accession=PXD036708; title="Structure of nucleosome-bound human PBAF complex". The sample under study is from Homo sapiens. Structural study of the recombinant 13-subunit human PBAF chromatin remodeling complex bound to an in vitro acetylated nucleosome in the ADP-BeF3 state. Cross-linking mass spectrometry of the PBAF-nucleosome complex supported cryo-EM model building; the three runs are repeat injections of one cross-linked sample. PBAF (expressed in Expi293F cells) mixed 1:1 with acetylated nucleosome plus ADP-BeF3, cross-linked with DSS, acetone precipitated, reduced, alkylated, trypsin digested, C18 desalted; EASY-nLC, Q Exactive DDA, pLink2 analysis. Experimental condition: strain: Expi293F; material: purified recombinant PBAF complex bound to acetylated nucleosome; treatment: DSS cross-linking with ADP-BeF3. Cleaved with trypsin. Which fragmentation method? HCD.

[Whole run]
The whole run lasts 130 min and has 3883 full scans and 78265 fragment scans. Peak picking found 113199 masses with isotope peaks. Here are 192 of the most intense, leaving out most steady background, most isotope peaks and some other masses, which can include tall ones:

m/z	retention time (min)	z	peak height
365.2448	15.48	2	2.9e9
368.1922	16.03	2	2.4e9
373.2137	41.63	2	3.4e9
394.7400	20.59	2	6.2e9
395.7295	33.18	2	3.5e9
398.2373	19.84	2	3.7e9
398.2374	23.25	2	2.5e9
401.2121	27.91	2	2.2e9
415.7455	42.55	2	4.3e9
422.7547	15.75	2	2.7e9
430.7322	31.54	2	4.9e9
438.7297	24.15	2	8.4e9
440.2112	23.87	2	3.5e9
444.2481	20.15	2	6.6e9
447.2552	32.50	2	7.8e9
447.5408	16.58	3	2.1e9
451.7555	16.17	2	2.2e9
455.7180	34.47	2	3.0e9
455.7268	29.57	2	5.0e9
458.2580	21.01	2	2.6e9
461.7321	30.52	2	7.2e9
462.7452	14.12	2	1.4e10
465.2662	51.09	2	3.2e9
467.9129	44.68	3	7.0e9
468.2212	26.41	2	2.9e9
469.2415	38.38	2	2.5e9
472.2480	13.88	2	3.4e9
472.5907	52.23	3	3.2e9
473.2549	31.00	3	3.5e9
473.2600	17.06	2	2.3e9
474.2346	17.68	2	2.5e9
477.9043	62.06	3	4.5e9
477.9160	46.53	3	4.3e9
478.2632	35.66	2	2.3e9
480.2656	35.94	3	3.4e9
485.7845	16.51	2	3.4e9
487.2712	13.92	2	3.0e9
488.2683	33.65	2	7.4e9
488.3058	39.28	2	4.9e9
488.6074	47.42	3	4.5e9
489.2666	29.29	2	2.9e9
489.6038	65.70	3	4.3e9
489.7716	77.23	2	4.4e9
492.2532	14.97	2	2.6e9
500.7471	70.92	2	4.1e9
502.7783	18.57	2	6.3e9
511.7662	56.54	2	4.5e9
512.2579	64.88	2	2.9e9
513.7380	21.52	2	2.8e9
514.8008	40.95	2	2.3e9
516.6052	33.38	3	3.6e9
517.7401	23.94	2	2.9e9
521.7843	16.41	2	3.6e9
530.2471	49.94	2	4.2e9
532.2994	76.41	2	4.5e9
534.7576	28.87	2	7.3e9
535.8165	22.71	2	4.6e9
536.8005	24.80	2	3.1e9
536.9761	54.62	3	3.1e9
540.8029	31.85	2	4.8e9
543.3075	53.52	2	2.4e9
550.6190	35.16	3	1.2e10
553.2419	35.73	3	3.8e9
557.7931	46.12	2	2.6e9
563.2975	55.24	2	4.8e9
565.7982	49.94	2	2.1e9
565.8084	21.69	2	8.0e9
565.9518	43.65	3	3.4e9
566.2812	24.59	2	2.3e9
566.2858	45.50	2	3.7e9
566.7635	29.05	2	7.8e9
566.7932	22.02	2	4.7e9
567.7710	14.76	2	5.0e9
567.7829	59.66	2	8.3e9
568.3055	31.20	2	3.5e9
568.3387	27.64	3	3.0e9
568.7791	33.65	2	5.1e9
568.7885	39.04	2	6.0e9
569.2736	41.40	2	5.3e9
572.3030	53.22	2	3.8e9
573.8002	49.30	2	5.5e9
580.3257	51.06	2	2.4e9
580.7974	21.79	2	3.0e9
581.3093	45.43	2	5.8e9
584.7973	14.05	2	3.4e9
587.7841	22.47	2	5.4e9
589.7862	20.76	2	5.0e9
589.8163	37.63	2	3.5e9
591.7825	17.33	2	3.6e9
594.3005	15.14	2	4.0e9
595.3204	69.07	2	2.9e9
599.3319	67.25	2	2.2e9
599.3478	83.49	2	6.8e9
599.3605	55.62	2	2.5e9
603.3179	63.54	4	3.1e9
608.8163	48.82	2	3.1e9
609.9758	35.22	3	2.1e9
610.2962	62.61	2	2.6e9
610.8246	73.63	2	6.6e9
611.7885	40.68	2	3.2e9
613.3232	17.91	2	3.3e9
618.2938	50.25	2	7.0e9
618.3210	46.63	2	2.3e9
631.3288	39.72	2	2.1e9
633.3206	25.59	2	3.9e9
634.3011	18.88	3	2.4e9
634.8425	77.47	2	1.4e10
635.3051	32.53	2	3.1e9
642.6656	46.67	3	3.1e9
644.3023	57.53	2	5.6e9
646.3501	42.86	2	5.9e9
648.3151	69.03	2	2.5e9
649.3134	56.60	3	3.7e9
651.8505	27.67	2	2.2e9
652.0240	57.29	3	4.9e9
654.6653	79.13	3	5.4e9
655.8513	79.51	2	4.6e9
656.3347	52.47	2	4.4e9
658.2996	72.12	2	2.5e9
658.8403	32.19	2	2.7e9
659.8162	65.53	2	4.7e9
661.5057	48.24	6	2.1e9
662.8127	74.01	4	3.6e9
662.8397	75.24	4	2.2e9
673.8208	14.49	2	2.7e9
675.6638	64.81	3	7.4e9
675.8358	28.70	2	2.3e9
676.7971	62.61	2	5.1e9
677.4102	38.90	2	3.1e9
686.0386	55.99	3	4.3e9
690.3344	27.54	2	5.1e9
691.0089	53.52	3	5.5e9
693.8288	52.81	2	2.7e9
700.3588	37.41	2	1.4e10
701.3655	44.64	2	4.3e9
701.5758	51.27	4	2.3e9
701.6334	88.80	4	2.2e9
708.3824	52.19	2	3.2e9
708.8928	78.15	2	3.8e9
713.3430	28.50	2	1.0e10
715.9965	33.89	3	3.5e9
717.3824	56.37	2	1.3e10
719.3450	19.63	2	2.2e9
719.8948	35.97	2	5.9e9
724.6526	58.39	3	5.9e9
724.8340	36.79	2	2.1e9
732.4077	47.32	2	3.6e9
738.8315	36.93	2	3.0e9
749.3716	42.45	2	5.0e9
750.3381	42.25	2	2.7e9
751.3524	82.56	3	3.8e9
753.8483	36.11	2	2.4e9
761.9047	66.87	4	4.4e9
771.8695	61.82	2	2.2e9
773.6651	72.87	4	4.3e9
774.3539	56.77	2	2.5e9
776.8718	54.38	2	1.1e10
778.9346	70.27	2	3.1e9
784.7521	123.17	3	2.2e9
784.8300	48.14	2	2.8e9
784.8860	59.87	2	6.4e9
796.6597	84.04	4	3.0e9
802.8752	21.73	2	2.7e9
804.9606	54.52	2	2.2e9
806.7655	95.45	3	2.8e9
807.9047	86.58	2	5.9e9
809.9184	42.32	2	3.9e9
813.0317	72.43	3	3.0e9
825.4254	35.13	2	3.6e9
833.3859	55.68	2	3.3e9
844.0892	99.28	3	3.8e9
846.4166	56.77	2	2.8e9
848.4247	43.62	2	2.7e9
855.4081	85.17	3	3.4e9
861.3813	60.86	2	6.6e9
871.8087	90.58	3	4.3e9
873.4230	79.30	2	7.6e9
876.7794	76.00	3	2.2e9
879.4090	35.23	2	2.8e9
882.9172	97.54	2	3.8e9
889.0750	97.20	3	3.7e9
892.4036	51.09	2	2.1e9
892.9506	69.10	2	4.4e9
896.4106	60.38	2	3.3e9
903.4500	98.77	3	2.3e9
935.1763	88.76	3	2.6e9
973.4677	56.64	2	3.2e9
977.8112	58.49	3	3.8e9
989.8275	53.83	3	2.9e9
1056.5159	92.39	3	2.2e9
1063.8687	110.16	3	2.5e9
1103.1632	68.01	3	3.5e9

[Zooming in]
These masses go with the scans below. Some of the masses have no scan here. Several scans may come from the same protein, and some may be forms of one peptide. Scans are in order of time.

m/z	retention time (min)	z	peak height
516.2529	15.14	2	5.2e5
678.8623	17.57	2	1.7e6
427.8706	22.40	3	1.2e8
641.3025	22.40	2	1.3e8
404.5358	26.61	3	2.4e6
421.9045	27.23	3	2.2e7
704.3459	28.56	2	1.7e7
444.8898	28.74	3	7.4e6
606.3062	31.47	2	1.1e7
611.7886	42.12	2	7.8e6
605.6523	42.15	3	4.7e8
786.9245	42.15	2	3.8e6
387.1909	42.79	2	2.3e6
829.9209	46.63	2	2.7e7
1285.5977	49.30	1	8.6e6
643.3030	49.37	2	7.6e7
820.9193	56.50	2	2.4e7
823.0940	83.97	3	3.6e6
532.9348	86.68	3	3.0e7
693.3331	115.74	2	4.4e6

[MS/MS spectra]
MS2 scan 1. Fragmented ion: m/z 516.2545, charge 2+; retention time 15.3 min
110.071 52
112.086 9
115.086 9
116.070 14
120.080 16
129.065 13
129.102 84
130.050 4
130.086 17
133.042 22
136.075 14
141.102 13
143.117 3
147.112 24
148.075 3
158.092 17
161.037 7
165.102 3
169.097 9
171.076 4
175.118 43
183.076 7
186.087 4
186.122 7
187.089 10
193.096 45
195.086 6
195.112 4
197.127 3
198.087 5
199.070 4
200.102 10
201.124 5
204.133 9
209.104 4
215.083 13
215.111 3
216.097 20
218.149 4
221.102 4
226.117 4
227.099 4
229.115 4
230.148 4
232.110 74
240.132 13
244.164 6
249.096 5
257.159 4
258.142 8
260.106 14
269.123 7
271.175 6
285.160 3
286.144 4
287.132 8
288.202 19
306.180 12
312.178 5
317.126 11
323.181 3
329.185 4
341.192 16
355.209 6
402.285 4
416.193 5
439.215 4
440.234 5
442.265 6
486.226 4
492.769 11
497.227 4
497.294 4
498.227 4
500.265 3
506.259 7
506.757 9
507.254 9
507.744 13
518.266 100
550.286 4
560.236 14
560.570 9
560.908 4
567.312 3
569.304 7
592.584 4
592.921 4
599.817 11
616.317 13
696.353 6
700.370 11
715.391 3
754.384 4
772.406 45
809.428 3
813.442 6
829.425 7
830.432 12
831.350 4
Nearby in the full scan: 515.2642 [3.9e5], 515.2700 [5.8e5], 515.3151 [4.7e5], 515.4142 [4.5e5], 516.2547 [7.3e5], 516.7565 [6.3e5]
Identified fragments: 147.112 y1; 204.133 y2; 341.192 y3; 616.317 y5; 715.391 y6; 772.406 y7; 260.106 b2; 317.126 b3; 416.193 b4; 129.102 y1-H2O; 130.086 y1-NH3; 186.122 y2-H2O; 323.181 y3-H2O; 133.042 a1; 232.110 a2; 507.254 parent-H2O^2; 507.744 parent-NH3^2; 110.071 imm. H; 120.080 imm. F
Rank 1: C[+57.0215]VGVFQHGK [confident, 99%]

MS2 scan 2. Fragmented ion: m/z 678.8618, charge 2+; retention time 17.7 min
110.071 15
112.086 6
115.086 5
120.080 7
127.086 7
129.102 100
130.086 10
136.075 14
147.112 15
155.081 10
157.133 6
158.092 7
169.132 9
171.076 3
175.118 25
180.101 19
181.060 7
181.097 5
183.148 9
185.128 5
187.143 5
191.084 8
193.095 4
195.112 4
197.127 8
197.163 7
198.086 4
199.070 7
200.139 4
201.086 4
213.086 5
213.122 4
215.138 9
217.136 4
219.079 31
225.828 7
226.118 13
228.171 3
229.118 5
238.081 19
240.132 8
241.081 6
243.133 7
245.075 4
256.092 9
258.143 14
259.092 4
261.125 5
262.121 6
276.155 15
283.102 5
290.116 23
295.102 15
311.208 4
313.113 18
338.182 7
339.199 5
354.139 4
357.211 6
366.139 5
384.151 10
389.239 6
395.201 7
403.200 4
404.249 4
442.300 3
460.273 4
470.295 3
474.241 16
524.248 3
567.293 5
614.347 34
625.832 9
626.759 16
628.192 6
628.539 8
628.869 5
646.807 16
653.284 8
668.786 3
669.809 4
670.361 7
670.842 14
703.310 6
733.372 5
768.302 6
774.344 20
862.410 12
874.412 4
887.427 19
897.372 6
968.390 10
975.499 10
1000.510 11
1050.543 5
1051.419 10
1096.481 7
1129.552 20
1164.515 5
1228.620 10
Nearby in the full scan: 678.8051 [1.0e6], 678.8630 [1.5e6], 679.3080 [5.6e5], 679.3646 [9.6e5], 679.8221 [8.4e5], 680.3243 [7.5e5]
Identified fragments: 175.118 y1; 474.241 y4; 703.310 y6; 774.344 y7; 887.427 y8; 1000.510 y9; 1129.552 y10; 1228.620 y11; 228.171 b2; 357.211 b3; 470.295 b4; 158.092 y1-NH3; 339.199 b3-H2O; 1050.543 b10-H2O; 442.300 a4; 112.086 imm. R-NH3
Rank 1: KVEIIANDQGNR [confident, 99%]

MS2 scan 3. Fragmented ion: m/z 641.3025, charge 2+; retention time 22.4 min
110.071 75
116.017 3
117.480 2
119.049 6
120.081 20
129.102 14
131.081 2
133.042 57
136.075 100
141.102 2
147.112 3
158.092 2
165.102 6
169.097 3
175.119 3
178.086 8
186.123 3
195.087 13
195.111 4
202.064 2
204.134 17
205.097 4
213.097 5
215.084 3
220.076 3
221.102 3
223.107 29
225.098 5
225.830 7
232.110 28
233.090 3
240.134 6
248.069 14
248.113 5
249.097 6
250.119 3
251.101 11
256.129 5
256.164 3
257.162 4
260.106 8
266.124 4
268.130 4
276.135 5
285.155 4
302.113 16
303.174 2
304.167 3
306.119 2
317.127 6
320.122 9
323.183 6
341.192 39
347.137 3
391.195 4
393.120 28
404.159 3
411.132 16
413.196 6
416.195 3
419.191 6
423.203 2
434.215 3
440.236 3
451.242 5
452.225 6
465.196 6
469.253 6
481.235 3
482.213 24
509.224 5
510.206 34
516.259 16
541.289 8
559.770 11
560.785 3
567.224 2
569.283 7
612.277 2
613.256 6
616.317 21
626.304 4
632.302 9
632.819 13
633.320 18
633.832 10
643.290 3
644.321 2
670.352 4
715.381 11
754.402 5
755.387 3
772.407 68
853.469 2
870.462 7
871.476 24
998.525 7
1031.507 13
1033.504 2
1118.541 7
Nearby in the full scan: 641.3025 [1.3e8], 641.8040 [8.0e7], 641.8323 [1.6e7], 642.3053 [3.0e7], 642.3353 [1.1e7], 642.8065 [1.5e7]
Relative to scan 1, this peptide measures about 250.10 Da heavier. Recurring here: scan 1's y1, y2, y3, y5, y6 and y7. Shifted by that mass: scan 1's b2 to 510.206 (b4 here), b3 to 567.224 (b5 here).
Identified fragments: 147.112 y1; 204.134 y2; 341.192 y3; 469.253 y4; 616.317 y5; 715.381 y6; 772.407 y7; 871.476 y8; 1031.507 y9; 516.259 y9^2; 1118.541 y10; 559.770 y10^2; 251.101 b2; 411.132 b3; 510.206 b4; 567.224 b5; 129.102 y1-H2O; 186.123 y2-H2O; 323.183 y3-H2O; 451.242 y4-H2O; 452.225 y4-NH3; 755.387 y7-NH3; 233.090 b2-H2O; 393.120 b3-H2O; 223.107 a2; 632.302 parent-H2O^2; 195.087 HG internal; 220.076 SC[+57.0215]-CO internal; 232.110 C[+57.0215]V-CO internal; 248.069 SC[+57.0215] internal; 256.164 VGV internal; 260.106 C[+57.0215]V internal; 266.124 QH internal; 276.135 FQ internal; 317.127 C[+57.0215]VG internal; 347.137 SC[+57.0215]V internal; 404.159 SC[+57.0215]VG internal; 416.195 C[+57.0215]VGV internal; 110.071 imm. H; 120.081 imm. F; 133.042 imm. C(cam); 136.075 imm. Y
Rank 1: YSC[+57.0215]VGVFQHGK [confident, 99%]

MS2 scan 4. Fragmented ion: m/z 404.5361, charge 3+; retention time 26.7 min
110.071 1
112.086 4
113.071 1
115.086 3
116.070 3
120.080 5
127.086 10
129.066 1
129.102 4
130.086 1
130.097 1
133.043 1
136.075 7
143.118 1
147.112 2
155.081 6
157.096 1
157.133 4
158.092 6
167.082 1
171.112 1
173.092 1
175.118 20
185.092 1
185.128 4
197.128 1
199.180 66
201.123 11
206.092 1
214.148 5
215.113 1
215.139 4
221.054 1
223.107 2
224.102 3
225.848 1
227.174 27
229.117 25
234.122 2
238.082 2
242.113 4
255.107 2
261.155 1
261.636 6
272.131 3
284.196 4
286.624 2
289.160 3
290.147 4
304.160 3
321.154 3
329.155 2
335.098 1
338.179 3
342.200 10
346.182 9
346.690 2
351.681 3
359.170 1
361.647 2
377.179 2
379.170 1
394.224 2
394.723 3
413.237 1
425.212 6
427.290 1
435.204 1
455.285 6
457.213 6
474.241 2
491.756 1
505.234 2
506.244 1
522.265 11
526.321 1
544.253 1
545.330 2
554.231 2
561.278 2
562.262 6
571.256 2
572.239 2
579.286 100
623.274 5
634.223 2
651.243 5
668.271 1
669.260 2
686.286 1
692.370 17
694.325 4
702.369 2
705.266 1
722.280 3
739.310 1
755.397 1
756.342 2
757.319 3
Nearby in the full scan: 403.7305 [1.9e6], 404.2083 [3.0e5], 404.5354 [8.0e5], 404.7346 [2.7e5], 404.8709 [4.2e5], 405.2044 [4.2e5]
Identified fragments: 175.118 y1; 289.160 y2; 346.182 y3; 474.241 y4; 686.286 y6; 757.319 y7; 229.117 b2; 342.200 b3; 455.285 b4; 526.321 b5; 158.092 y1-NH3; 272.131 y2-NH3; 329.155 y3-NH3; 457.213 y4-NH3; 571.256 y5-H2O; 572.239 y5-NH3; 286.624 y5-NH3^2; 668.271 y6-H2O; 669.260 y6-NH3; 739.310 y7-H2O; 201.123 a2; 427.290 a4; 112.086 imm. R-NH3
Rank 1: VEIIAN[-17.0265]DQGNR [tentative, 40%]; or VEIIANDQ[-17.0265]GNR [doubtful, 15%]; or VEILANDQ[-17.0265]GNR [doubtful, 15%]

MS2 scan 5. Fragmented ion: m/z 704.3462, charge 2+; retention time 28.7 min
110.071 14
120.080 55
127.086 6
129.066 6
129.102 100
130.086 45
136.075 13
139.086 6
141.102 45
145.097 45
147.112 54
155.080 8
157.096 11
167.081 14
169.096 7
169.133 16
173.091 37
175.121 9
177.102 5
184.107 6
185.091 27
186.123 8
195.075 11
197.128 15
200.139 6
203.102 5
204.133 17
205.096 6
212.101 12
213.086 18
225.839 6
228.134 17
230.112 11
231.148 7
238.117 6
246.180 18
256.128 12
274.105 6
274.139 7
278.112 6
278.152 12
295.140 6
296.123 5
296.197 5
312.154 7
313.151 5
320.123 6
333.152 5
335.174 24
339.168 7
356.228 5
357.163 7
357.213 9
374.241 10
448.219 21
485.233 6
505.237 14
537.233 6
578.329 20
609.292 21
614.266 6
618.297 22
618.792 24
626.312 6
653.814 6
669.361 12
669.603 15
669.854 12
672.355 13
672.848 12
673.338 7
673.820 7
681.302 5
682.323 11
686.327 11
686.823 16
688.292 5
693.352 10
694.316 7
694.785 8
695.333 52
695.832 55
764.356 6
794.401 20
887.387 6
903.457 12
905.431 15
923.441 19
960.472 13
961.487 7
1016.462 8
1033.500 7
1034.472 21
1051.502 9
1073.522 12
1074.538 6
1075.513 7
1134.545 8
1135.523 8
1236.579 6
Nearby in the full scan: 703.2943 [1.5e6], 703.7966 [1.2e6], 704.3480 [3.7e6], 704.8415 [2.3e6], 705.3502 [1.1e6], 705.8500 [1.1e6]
Identified fragments: 147.112 y1; 335.174 y2; 537.233 y4; 764.356 y6; 960.472 y8; 1075.513 y9; 448.219 b4; 1073.522 b10; 129.102 y1-H2O; 130.086 y1-NH3; 695.333 parent-H2O^2; 695.832 parent-NH3^2; 296.197 PVV internal; 312.154 DPV internal; 320.123 FGD internal; 626.312 PVVQSD internal; 120.080 imm. F
Rank 1: KFGDPVVQSDM[+57.0215]K [leaning, 65%]

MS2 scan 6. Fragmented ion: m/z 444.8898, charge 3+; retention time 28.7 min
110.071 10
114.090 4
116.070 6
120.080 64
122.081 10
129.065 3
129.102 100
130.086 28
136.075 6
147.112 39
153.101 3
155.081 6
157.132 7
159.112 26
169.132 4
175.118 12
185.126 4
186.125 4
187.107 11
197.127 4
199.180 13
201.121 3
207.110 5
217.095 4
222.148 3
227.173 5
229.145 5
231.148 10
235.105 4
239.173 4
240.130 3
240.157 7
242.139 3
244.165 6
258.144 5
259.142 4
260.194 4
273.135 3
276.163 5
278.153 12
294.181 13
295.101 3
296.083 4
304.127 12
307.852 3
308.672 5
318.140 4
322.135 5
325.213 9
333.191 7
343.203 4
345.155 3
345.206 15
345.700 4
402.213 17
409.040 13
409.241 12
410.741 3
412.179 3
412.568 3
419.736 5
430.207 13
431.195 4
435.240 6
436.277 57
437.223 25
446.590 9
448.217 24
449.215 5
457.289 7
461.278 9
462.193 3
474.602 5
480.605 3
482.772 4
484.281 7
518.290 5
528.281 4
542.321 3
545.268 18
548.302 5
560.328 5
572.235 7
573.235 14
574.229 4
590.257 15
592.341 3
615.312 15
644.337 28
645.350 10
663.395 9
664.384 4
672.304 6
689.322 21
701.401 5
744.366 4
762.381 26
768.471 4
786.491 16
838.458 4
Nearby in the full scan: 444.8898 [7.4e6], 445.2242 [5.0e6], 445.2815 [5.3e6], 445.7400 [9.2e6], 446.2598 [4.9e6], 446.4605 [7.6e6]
Identified fragments: 147.112 y1; 278.153 y2; 462.193 y4; 590.257 y5; 689.322 y6; 333.191 b3; 448.217 b4; 545.268 b5; 273.135 b5^2; 644.337 b6; 129.102 y1-H2O; 130.086 y1-NH3; 573.235 y5-NH3; 672.304 y6-NH3; 259.142 b2-NH3; 430.207 b4-H2O; 431.195 b4-NH3; 412.179 VQSD[-18.0106] internal; 120.080 imm. F
Rank 1: KFGDPVVQSD[-18.0106]MK [tentative, 50%]; or KFGDPVVQS[-18.0106]DMK [doubtful, 35%]

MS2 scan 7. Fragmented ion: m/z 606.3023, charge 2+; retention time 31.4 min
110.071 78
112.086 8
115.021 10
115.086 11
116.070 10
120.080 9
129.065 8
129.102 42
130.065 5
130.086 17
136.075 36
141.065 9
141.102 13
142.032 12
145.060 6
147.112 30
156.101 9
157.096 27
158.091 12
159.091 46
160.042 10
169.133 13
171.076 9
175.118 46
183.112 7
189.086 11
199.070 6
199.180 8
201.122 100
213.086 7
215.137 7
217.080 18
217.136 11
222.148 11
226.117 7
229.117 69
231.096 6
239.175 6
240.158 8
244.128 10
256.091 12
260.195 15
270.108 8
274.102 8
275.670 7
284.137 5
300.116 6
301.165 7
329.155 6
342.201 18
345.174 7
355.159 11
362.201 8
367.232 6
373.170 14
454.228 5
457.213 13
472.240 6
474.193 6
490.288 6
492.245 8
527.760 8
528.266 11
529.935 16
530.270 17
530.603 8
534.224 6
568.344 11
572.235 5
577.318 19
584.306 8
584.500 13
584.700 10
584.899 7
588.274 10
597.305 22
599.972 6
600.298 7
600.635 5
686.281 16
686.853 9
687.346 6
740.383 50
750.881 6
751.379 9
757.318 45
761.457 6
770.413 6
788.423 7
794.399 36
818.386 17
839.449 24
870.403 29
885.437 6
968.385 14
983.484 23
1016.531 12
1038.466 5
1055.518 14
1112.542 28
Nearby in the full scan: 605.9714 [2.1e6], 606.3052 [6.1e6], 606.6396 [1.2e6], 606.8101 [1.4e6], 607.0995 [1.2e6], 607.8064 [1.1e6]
Identified fragments: 175.118 y1; 329.155 y3; 457.213 y4; 572.235 y5; 686.281 y6; 757.318 y7; 870.403 y8; 983.484 y9; 492.245 y9^2; 229.117 b2; 342.201 b3; 158.091 y1-NH3; 201.122 a2; 112.086 imm. R-NH3
Rank 1: VEIIANDQGN[-17.0265]R [doubtful, 35%]; or VEILANDQGN[-17.0265]R [doubtful, 35%]

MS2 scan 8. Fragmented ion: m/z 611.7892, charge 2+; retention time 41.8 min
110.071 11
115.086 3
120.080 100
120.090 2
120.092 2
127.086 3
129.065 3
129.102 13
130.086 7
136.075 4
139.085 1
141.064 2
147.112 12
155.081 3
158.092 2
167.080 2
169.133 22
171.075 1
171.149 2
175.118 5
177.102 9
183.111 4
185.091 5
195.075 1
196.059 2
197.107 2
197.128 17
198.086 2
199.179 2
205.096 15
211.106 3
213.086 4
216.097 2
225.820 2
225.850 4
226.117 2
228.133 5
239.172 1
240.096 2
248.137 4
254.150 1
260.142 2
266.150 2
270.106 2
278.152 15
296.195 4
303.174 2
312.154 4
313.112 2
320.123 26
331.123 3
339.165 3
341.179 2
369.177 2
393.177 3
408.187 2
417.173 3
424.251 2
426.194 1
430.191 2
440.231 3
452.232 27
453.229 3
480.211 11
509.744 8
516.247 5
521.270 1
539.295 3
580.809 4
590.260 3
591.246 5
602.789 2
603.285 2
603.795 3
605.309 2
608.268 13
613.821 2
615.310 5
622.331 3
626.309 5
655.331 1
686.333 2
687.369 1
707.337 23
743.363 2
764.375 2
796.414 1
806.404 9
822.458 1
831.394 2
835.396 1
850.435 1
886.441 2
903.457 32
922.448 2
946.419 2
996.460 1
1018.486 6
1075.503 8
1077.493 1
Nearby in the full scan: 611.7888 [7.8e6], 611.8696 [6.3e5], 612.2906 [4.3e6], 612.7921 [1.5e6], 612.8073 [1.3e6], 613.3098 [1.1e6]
Identified fragments: 147.112 y1; 278.152 y2; 393.177 y3; 480.211 y4; 608.268 y5; 707.337 y6; 806.404 y7; 903.457 y8; 452.232 y8^2; 1018.486 y9; 509.744 y9^2; 1075.503 y10; 205.096 b2; 320.123 b3; 417.173 b4; 516.247 b5; 615.310 b6; 743.363 b7; 129.102 y1-H2O; 130.086 y1-NH3; 260.142 y2-H2O; 590.260 y5-H2O; 591.246 y5-NH3; 177.102 a2; 602.789 parent-H2O^2; 169.133 PV-CO internal; 185.091 DP-CO internal; 197.128 PV internal; 198.086 QS-H2O internal; 213.086 DP internal; 216.097 QS internal; 228.133 VQ internal; 270.106 GDP internal; 296.195 PVV internal; 312.154 DPV internal; 313.112 QSD-H2O internal; 331.123 QSD internal; 369.177 GDPV internal; 424.251 PVVQ internal; 430.191 VQSD internal; 626.309 PVVQSD internal; 120.080 imm. F; 603.285 parent-H2O^2 M+1
Rank 1: FGDPVVQSDMK [confident, 99%]

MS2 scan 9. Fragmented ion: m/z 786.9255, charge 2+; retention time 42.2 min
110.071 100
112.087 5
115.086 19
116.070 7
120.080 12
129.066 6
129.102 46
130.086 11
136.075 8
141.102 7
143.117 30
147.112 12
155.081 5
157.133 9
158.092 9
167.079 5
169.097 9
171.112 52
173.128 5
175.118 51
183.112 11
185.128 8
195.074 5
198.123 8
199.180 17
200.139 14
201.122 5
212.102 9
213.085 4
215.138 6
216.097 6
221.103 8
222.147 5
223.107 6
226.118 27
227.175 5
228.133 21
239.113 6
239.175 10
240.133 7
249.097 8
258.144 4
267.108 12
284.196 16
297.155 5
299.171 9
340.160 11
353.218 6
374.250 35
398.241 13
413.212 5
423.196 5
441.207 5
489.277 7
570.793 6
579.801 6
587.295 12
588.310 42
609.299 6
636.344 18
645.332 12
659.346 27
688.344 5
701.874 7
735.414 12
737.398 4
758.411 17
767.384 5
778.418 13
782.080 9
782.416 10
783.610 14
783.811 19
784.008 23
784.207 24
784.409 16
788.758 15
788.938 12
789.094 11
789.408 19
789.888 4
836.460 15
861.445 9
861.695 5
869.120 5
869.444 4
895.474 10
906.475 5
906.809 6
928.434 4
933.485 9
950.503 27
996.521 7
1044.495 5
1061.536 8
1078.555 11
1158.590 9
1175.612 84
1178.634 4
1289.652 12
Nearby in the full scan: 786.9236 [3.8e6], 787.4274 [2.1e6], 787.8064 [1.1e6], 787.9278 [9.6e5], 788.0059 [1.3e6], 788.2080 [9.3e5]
Identified fragments: 175.118 y1; 374.250 y3; 489.277 y4; 636.344 y5; 735.414 y6; 836.460 y7; 950.503 y8; 1078.555 y9; 1175.612 y10; 588.310 y10^2; 1289.652 y11; 645.332 y11^2; 701.874 y12^2; 171.112 b2; 284.196 b3; 398.241 b4; 737.398 b7; 158.092 y1-NH3; 933.485 y8-NH3; 1061.536 y9-NH3; 1158.590 y10-NH3; 579.801 y10-NH3^2; 143.117 a2; 778.418 parent-NH3^2; 299.171 ALN internal; 340.160 NPQ internal; 441.207 PQNT internal; 112.087 imm. R-NH3; 120.080 imm. F
Rank 1: VALNPQNTVFDAKR [confident, 99%]

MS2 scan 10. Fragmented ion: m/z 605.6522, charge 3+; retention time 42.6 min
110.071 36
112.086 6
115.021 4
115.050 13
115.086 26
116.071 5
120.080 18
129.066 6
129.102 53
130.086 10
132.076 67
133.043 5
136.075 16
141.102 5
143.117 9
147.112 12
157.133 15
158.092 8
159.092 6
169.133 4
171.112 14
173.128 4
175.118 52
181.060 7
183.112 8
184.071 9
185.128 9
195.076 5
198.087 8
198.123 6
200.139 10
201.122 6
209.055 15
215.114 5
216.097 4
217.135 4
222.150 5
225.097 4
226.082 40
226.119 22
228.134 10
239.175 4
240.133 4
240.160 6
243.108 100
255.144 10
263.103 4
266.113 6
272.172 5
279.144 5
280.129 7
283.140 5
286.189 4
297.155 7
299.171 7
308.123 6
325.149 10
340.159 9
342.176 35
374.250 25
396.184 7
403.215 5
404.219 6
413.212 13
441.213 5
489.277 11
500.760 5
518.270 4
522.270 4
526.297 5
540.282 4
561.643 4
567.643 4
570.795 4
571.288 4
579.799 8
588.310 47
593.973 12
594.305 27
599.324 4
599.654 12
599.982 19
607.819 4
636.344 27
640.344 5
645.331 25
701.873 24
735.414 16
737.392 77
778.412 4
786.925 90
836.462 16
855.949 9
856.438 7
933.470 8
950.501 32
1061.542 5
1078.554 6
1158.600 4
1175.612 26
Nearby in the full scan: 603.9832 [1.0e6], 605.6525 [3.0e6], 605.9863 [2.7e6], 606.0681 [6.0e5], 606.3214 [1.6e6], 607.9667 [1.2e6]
Compared with scan 9, this peptide measures about 242.10 Da heavier. The two peak together, so the shorter may have broken off the longer in the ion source. Shared peaks include scan 9's y6, y7, y8, y9, y10, y10^2, y11^2 and y12^2. Moved by the same mass: scan 9's b2 to 413.212 (b4 here), b3 to 526.297 (b5 here), b4 to 640.344 (b6 here).
Identified fragments: 175.118 y1; 374.250 y3; 489.277 y4; 636.344 y5; 735.414 y6; 836.462 y7; 950.501 y8; 1078.554 y9; 1175.612 y10; 588.310 y10^2; 645.331 y11^2; 701.873 y12^2; 786.925 y14^2; 243.108 b2; 342.176 b3; 413.212 b4; 526.297 b5; 640.344 b6; 737.392 b7; 158.092 y1-NH3; 286.189 y2-NH3; 933.470 y8-NH3; 1061.542 y9-NH3; 579.799 y10-NH3^2; 778.412 y14-NH3^2; 225.097 b2-H2O; 226.082 b2-NH3; 325.149 b3-NH3; 396.184 b4-NH3; 215.114 a2; 599.654 parent-H2O^3; 599.982 parent-NH3^3; 143.117 VA-CO internal; 157.133 AL-CO internal; 171.112 VA internal; 173.128 TV-CO internal; 183.112 TV-H2O internal; 185.128 AL internal; 198.087 NT-H2O internal; 198.123 PQ-CO internal; 200.139 AK internal; 201.122 TV internal; 216.097 NT internal; 226.119 PQ internal; 228.134 QV internal; 263.103 FD internal; 299.171 QVA internal; 340.159 NPQ internal; 112.086 imm. R-NH3; 120.080 imm. F
Rank 1: NQVALNPQNTVFDAKR [confident, 99%]

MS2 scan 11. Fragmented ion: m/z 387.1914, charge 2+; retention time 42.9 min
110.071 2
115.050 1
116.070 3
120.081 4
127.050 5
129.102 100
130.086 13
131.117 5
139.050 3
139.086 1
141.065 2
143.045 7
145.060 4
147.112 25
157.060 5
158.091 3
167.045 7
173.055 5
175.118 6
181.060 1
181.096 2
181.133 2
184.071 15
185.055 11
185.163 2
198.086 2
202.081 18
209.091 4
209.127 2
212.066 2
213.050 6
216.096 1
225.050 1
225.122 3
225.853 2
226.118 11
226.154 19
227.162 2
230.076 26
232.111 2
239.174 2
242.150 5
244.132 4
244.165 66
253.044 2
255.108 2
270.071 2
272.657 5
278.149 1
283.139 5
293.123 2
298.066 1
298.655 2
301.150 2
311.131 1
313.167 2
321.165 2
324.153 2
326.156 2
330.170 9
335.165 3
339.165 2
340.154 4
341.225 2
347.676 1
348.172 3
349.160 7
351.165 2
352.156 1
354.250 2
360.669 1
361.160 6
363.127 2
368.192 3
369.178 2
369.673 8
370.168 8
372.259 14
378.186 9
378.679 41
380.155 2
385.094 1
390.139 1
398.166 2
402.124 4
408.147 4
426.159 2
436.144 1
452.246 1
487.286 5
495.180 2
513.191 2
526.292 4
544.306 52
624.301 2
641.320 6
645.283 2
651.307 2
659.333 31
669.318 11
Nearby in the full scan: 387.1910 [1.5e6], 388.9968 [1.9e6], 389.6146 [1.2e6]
Identified fragments: 147.112 y1; 244.165 y2; 372.259 y3; 487.286 y4; 544.306 y5; 272.657 y5^2; 659.333 y6; 330.170 y6^2; 230.076 b2; 402.124 b4; 129.102 y1-H2O; 130.086 y1-NH3; 226.154 y2-H2O; 354.250 y3-H2O; 526.292 y5-H2O; 641.320 y6-H2O; 321.165 y6-H2O^2; 212.066 b2-H2O; 213.050 b2-NH3; 270.071 b3-NH3; 385.094 b4-NH3; 513.191 b5-NH3; 202.081 a2; 378.186 parent-H2O^2; 378.679 parent-NH3^2; 145.060 DG-CO internal; 173.055 DG internal; 301.150 GDK internal
Rank 1: NDGDKPK [confident, 99%]

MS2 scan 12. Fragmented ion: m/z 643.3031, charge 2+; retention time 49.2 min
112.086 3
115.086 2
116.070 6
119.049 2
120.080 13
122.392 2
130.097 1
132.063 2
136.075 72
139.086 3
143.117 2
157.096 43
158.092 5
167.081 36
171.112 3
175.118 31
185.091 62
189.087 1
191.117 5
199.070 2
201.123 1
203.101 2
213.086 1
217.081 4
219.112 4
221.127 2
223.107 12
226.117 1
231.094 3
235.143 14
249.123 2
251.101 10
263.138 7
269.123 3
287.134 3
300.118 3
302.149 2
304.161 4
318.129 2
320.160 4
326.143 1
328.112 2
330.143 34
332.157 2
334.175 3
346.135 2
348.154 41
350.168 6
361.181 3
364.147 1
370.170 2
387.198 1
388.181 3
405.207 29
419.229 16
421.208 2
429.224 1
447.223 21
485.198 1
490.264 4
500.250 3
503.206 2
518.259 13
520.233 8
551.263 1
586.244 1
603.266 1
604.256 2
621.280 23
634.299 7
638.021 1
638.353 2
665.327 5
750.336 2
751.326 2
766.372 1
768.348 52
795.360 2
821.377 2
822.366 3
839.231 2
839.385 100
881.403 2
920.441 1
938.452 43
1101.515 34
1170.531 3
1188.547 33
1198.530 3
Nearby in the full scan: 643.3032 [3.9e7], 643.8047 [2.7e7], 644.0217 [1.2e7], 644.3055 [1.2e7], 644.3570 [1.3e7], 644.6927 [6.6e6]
Identified fragments: 175.118 y1; 304.161 y2; 405.207 y3; 520.233 y4; 621.280 y5; 768.348 y6; 839.385 y7; 938.452 y8; 1101.515 y9; 551.263 y9^2; 1188.547 y10; 185.091 b2; 348.154 b3; 447.223 b4; 518.259 b5; 665.327 b6; 766.372 b7; 881.403 b8; 158.092 y1-NH3; 287.134 y2-NH3; 387.198 y3-H2O; 388.181 y3-NH3; 503.206 y4-NH3; 603.266 y5-H2O; 604.256 y5-NH3; 750.336 y6-H2O; 751.326 y6-NH3; 821.377 y7-H2O; 822.366 y7-NH3; 920.441 y8-H2O; 1170.531 y10-H2O; 167.081 b2-H2O; 330.143 b3-H2O; 500.250 b5-H2O; 157.096 a2; 320.160 a3; 419.229 a4; 490.264 a5; 634.299 parent-H2O^2; 143.117 VA-CO internal; 171.112 VA internal; 189.087 TD-CO internal; 191.117 AF-CO internal; 199.070 TD-H2O internal; 217.081 TD internal; 219.112 AF internal; 221.127 FT-CO internal; 223.107 SY-CO internal; 235.143 YV-CO internal; 249.123 FT internal; 251.101 SY internal; 263.138 YV internal; 300.118 TDT-H2O internal; 318.129 TDT internal; 332.157 SYV-H2O internal; 334.175 YVA internal; 350.168 SYV internal; 364.147 FTD internal; 421.208 SYVA internal; 112.086 imm. R-NH3; 120.080 imm. F; 136.075 imm. Y
Rank 1: PSYVAFTDTER [confident, 99%]

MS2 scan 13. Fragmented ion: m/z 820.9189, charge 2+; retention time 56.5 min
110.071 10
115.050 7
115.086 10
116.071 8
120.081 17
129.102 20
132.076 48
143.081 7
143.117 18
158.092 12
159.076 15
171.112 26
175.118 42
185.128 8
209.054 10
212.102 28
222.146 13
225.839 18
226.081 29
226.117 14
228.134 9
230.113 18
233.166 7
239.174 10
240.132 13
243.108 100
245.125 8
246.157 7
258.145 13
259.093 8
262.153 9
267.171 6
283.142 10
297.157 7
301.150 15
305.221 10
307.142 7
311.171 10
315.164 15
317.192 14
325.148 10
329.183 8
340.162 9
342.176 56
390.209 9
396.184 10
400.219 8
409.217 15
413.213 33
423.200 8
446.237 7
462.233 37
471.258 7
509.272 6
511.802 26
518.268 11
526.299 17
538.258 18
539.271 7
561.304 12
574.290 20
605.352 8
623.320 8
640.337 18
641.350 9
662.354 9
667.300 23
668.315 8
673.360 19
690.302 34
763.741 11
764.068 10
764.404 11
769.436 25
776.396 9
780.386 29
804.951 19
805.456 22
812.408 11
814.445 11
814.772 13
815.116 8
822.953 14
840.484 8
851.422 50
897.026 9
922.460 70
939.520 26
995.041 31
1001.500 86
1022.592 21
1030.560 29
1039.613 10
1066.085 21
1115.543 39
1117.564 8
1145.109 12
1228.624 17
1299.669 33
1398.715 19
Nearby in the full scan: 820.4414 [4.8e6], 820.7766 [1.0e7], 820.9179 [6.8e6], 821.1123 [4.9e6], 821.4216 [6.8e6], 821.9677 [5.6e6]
Compared with scan 10, this peptide measures about 174.11 Da lighter. Shared peaks include scan 10's b2, b3, b4, b5 and b6. Moved by the same mass: scan 10's y4 to 315.164 (y3 here), y5 to 462.233 (y4 here), y6 to 561.304 (y5 here), y7 to 662.354 (y6 here), y8 to 776.396 (y7 here).
Identified fragments: 315.164 y3; 462.233 y4; 561.304 y5; 662.354 y6; 776.396 y7; 1001.500 y9; 1115.543 y10; 1228.624 y11; 1299.669 y12; 1398.715 y13; 243.108 b2; 342.176 b3; 413.213 b4; 526.299 b5; 640.337 b6; 129.102 y1-H2O; 297.157 y3-H2O; 226.081 b2-NH3; 325.148 b3-NH3; 396.184 b4-NH3; 509.272 b5-NH3; 623.320 b6-NH3; 812.408 parent-NH3^2; 340.162 NPQ internal; 120.081 imm. F
Rank 1: NQVALNPQNTVFD[-18.0106]AK [fairly confident, 85%]

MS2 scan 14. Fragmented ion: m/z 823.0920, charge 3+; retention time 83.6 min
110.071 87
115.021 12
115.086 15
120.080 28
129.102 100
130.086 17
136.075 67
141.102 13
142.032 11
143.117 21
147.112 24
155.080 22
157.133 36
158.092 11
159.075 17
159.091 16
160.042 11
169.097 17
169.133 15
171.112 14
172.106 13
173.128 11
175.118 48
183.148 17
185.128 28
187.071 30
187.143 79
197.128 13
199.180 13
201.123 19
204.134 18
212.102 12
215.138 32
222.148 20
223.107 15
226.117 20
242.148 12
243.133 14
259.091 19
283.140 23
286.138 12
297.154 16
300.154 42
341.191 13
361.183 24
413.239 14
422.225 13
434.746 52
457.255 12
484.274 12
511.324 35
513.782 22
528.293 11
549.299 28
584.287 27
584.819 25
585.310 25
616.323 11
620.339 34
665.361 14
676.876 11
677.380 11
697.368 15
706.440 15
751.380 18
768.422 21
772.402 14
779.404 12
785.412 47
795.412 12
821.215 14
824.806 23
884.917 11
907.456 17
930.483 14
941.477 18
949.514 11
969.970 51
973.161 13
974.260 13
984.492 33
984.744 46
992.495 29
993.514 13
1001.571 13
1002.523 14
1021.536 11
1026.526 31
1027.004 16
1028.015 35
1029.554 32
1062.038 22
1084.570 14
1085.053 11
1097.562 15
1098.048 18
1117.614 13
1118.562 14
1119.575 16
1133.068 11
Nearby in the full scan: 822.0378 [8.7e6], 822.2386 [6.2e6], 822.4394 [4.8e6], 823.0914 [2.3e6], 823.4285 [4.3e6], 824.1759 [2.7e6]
Identified fragments: 147.112 y1; 204.134 y2; 341.191 y3; 616.323 y5; 772.402 y7; 1118.562 y10; 884.917 y16^2; 941.477 y17^2; 969.970 y18^2; 1026.526 y19^2; 1062.038 y20^2; 1097.562 y21^2; 1133.068 y22^2; 129.102 y1-H2O; 130.086 y1-NH3; 300.154 y5-NH3^2; 665.361 b14-NH3^2; 242.148 AIG internal; 286.138 GID internal; 110.071 imm. H; 120.080 imm. F; 136.075 imm. Y; 1119.575 y10 M+1
Rank 1: AKAAAIGIDLGTTYSC[+57.0215]VGVFQHGK isolated at M+3 [confident, 99%]

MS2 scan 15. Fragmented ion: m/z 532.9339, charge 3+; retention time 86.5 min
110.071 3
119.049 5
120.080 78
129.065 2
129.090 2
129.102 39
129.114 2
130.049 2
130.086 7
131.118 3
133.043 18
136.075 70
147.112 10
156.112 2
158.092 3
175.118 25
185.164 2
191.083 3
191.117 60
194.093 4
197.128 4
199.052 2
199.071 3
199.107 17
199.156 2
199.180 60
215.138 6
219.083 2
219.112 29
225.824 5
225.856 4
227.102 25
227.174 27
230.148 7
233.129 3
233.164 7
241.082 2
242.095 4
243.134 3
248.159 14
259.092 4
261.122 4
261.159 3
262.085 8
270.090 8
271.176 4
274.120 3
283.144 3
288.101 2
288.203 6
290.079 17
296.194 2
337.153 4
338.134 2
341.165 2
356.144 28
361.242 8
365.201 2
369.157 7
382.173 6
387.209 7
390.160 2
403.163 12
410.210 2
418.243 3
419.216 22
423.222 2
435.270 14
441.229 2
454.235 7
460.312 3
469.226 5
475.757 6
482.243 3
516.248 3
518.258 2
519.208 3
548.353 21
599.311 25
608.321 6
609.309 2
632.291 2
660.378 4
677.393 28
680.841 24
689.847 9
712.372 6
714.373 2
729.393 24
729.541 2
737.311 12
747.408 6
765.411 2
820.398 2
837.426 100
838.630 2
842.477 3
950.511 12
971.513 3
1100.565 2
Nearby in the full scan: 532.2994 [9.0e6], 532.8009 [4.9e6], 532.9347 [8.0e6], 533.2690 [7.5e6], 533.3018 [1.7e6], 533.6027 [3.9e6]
Identified fragments: 147.112 y1; 248.159 y2; 361.242 y3; 460.312 y4; 660.378 y6; 747.408 y7; 608.321 y11^2; 689.847 y12^2; 219.112 b2; 382.173 b3; 737.311 b6; 129.102 y1-H2O; 130.086 y1-NH3; 230.148 y2-H2O; 729.393 y7-H2O; 365.201 y7-H2O^2; 842.477 y8-H2O; 971.513 y9-H2O; 1100.565 y10-H2O; 599.311 y11-H2O^2; 680.841 y12-H2O^2; 191.117 a2; 270.090 SS[-18.0106]M-H2O internal; 288.101 SS[-18.0106]M internal; 338.134 PEE-H2O internal; 356.144 PEE internal; 469.226 PEEI internal; 519.208 YPEE internal; 120.080 imm. F; 136.075 imm. Y
Rank 1: AFYPEEISS[-18.0106]MVLTK [leaning, 75%]; or AFYPEEIS[-18.0106]SMVLTK [doubtful, 10%]

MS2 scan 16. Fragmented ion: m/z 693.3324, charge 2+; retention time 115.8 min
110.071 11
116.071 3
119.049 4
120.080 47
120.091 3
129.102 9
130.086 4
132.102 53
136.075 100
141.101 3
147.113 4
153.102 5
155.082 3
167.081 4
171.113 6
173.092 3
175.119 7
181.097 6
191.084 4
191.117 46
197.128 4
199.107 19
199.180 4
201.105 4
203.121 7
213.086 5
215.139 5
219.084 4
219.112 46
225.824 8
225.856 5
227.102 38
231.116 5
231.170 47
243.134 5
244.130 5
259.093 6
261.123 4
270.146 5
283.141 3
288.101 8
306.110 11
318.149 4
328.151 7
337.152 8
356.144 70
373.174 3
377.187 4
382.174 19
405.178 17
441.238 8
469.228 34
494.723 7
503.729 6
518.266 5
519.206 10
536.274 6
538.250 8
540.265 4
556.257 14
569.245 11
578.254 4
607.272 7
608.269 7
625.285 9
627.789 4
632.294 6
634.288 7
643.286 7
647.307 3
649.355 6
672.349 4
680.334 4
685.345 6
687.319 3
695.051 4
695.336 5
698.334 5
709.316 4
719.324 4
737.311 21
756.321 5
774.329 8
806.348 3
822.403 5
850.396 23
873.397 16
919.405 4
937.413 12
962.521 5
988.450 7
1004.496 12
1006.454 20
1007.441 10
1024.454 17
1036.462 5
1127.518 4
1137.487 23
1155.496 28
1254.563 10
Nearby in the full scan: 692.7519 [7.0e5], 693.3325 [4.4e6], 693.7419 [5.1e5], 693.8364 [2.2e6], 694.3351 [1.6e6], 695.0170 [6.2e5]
Identified fragments: 132.102 y1; 231.170 y2; 536.274 y5; 649.355 y6; 1004.496 y9; 219.112 b2; 382.174 b3; 608.269 b5; 737.311 b6; 850.396 b7; 1024.454 b9; 1155.496 b10; 1254.563 b11; 518.266 y5-H2O; 201.105 b2-H2O; 1006.454 b9-H2O; 1137.487 b10-H2O; 191.117 a2; 709.316 a6; 822.403 a7; 199.107 PE-CO internal; 203.121 MV-CO internal; 215.139 EI-CO internal; 227.102 PE internal; 231.116 MV internal; 243.134 EI internal; 259.093 EE internal; 261.123 YP internal; 288.101 SSM-H2O internal; 306.110 SSM internal; 318.149 SMV internal; 356.144 PEE internal; 405.178 SSMV internal; 469.228 PEEI internal; 519.206 YPEE internal; 556.257 PEEIS internal; 643.286 PEEISS internal; 120.080 imm. F; 136.075 imm. Y
Rank 1: AFYPEEISSMVL [confident, 99%]

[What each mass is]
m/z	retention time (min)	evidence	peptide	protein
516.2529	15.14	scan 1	C[+57.0215]VGVFQHGK	HSPA1A (or a close relative)
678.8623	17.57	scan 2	KVEIIANDQGNR	HSPA1A (or a close relative)
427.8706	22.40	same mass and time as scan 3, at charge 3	YSC[+57.0215]VGVFQHGK	HSPA1A (or a close relative)
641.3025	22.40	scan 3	YSC[+57.0215]VGVFQHGK	HSPA1A (or a close relative)
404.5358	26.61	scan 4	VEIIAN[-17.0265]DQGNR (only a guess)	HSPA1A (or a close relative), if the peptide is right
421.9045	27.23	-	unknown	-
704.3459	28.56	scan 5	KFGDPVVQSDM[+57.0215]K (uncertain)	HSPA1A, if the peptide is right
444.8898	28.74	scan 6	KFGDPVVQSD[-18.0106]MK (site uncertain)	HSPA1A
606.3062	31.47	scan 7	VEIIANDQGN[-17.0265]R (only a guess)	HSPA1A (or a close relative), if the peptide is right
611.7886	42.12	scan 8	FGDPVVQSDMK	HSPA1A
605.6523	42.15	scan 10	NQVALNPQNTVFDAKR	HSPA1A
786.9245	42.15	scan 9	VALNPQNTVFDAKR	HSPA1A
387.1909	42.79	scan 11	NDGDKPK	HSPA1A
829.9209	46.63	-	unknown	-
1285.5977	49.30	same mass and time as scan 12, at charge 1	PSYVAFTDTER	HSPA1A (or a close relative)
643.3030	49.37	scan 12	PSYVAFTDTER	HSPA1A (or a close relative)
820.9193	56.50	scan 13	NQVALNPQNTVFD[-18.0106]AK	HSPA1A
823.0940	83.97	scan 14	AKAAAIGIDLGTTYSC[+57.0215]VGVFQHGK isolated at M+3	HSPA1A
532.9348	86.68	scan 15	AFYPEEISS[-18.0106]MVLTK (site uncertain)	HSPA1A (or a close relative)
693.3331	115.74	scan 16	AFYPEEISSMVL	HSPA1A (or a close relative)

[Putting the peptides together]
- Scans 1, 2, 3, 6, 8, 9, 10, 11, 12, 13, 14, 15 and 16: 13 peptides of Heat shock 70 kDa protein 1A (HSPA1A, P0DMV8). These scans cover residues 2-36, 39-49, 57-72, 77-88, 96-102 and 113-126 of its 641 residues. 6 of the peptides could also come from a close relative. Scans 4, 5 and 7 may belong here too.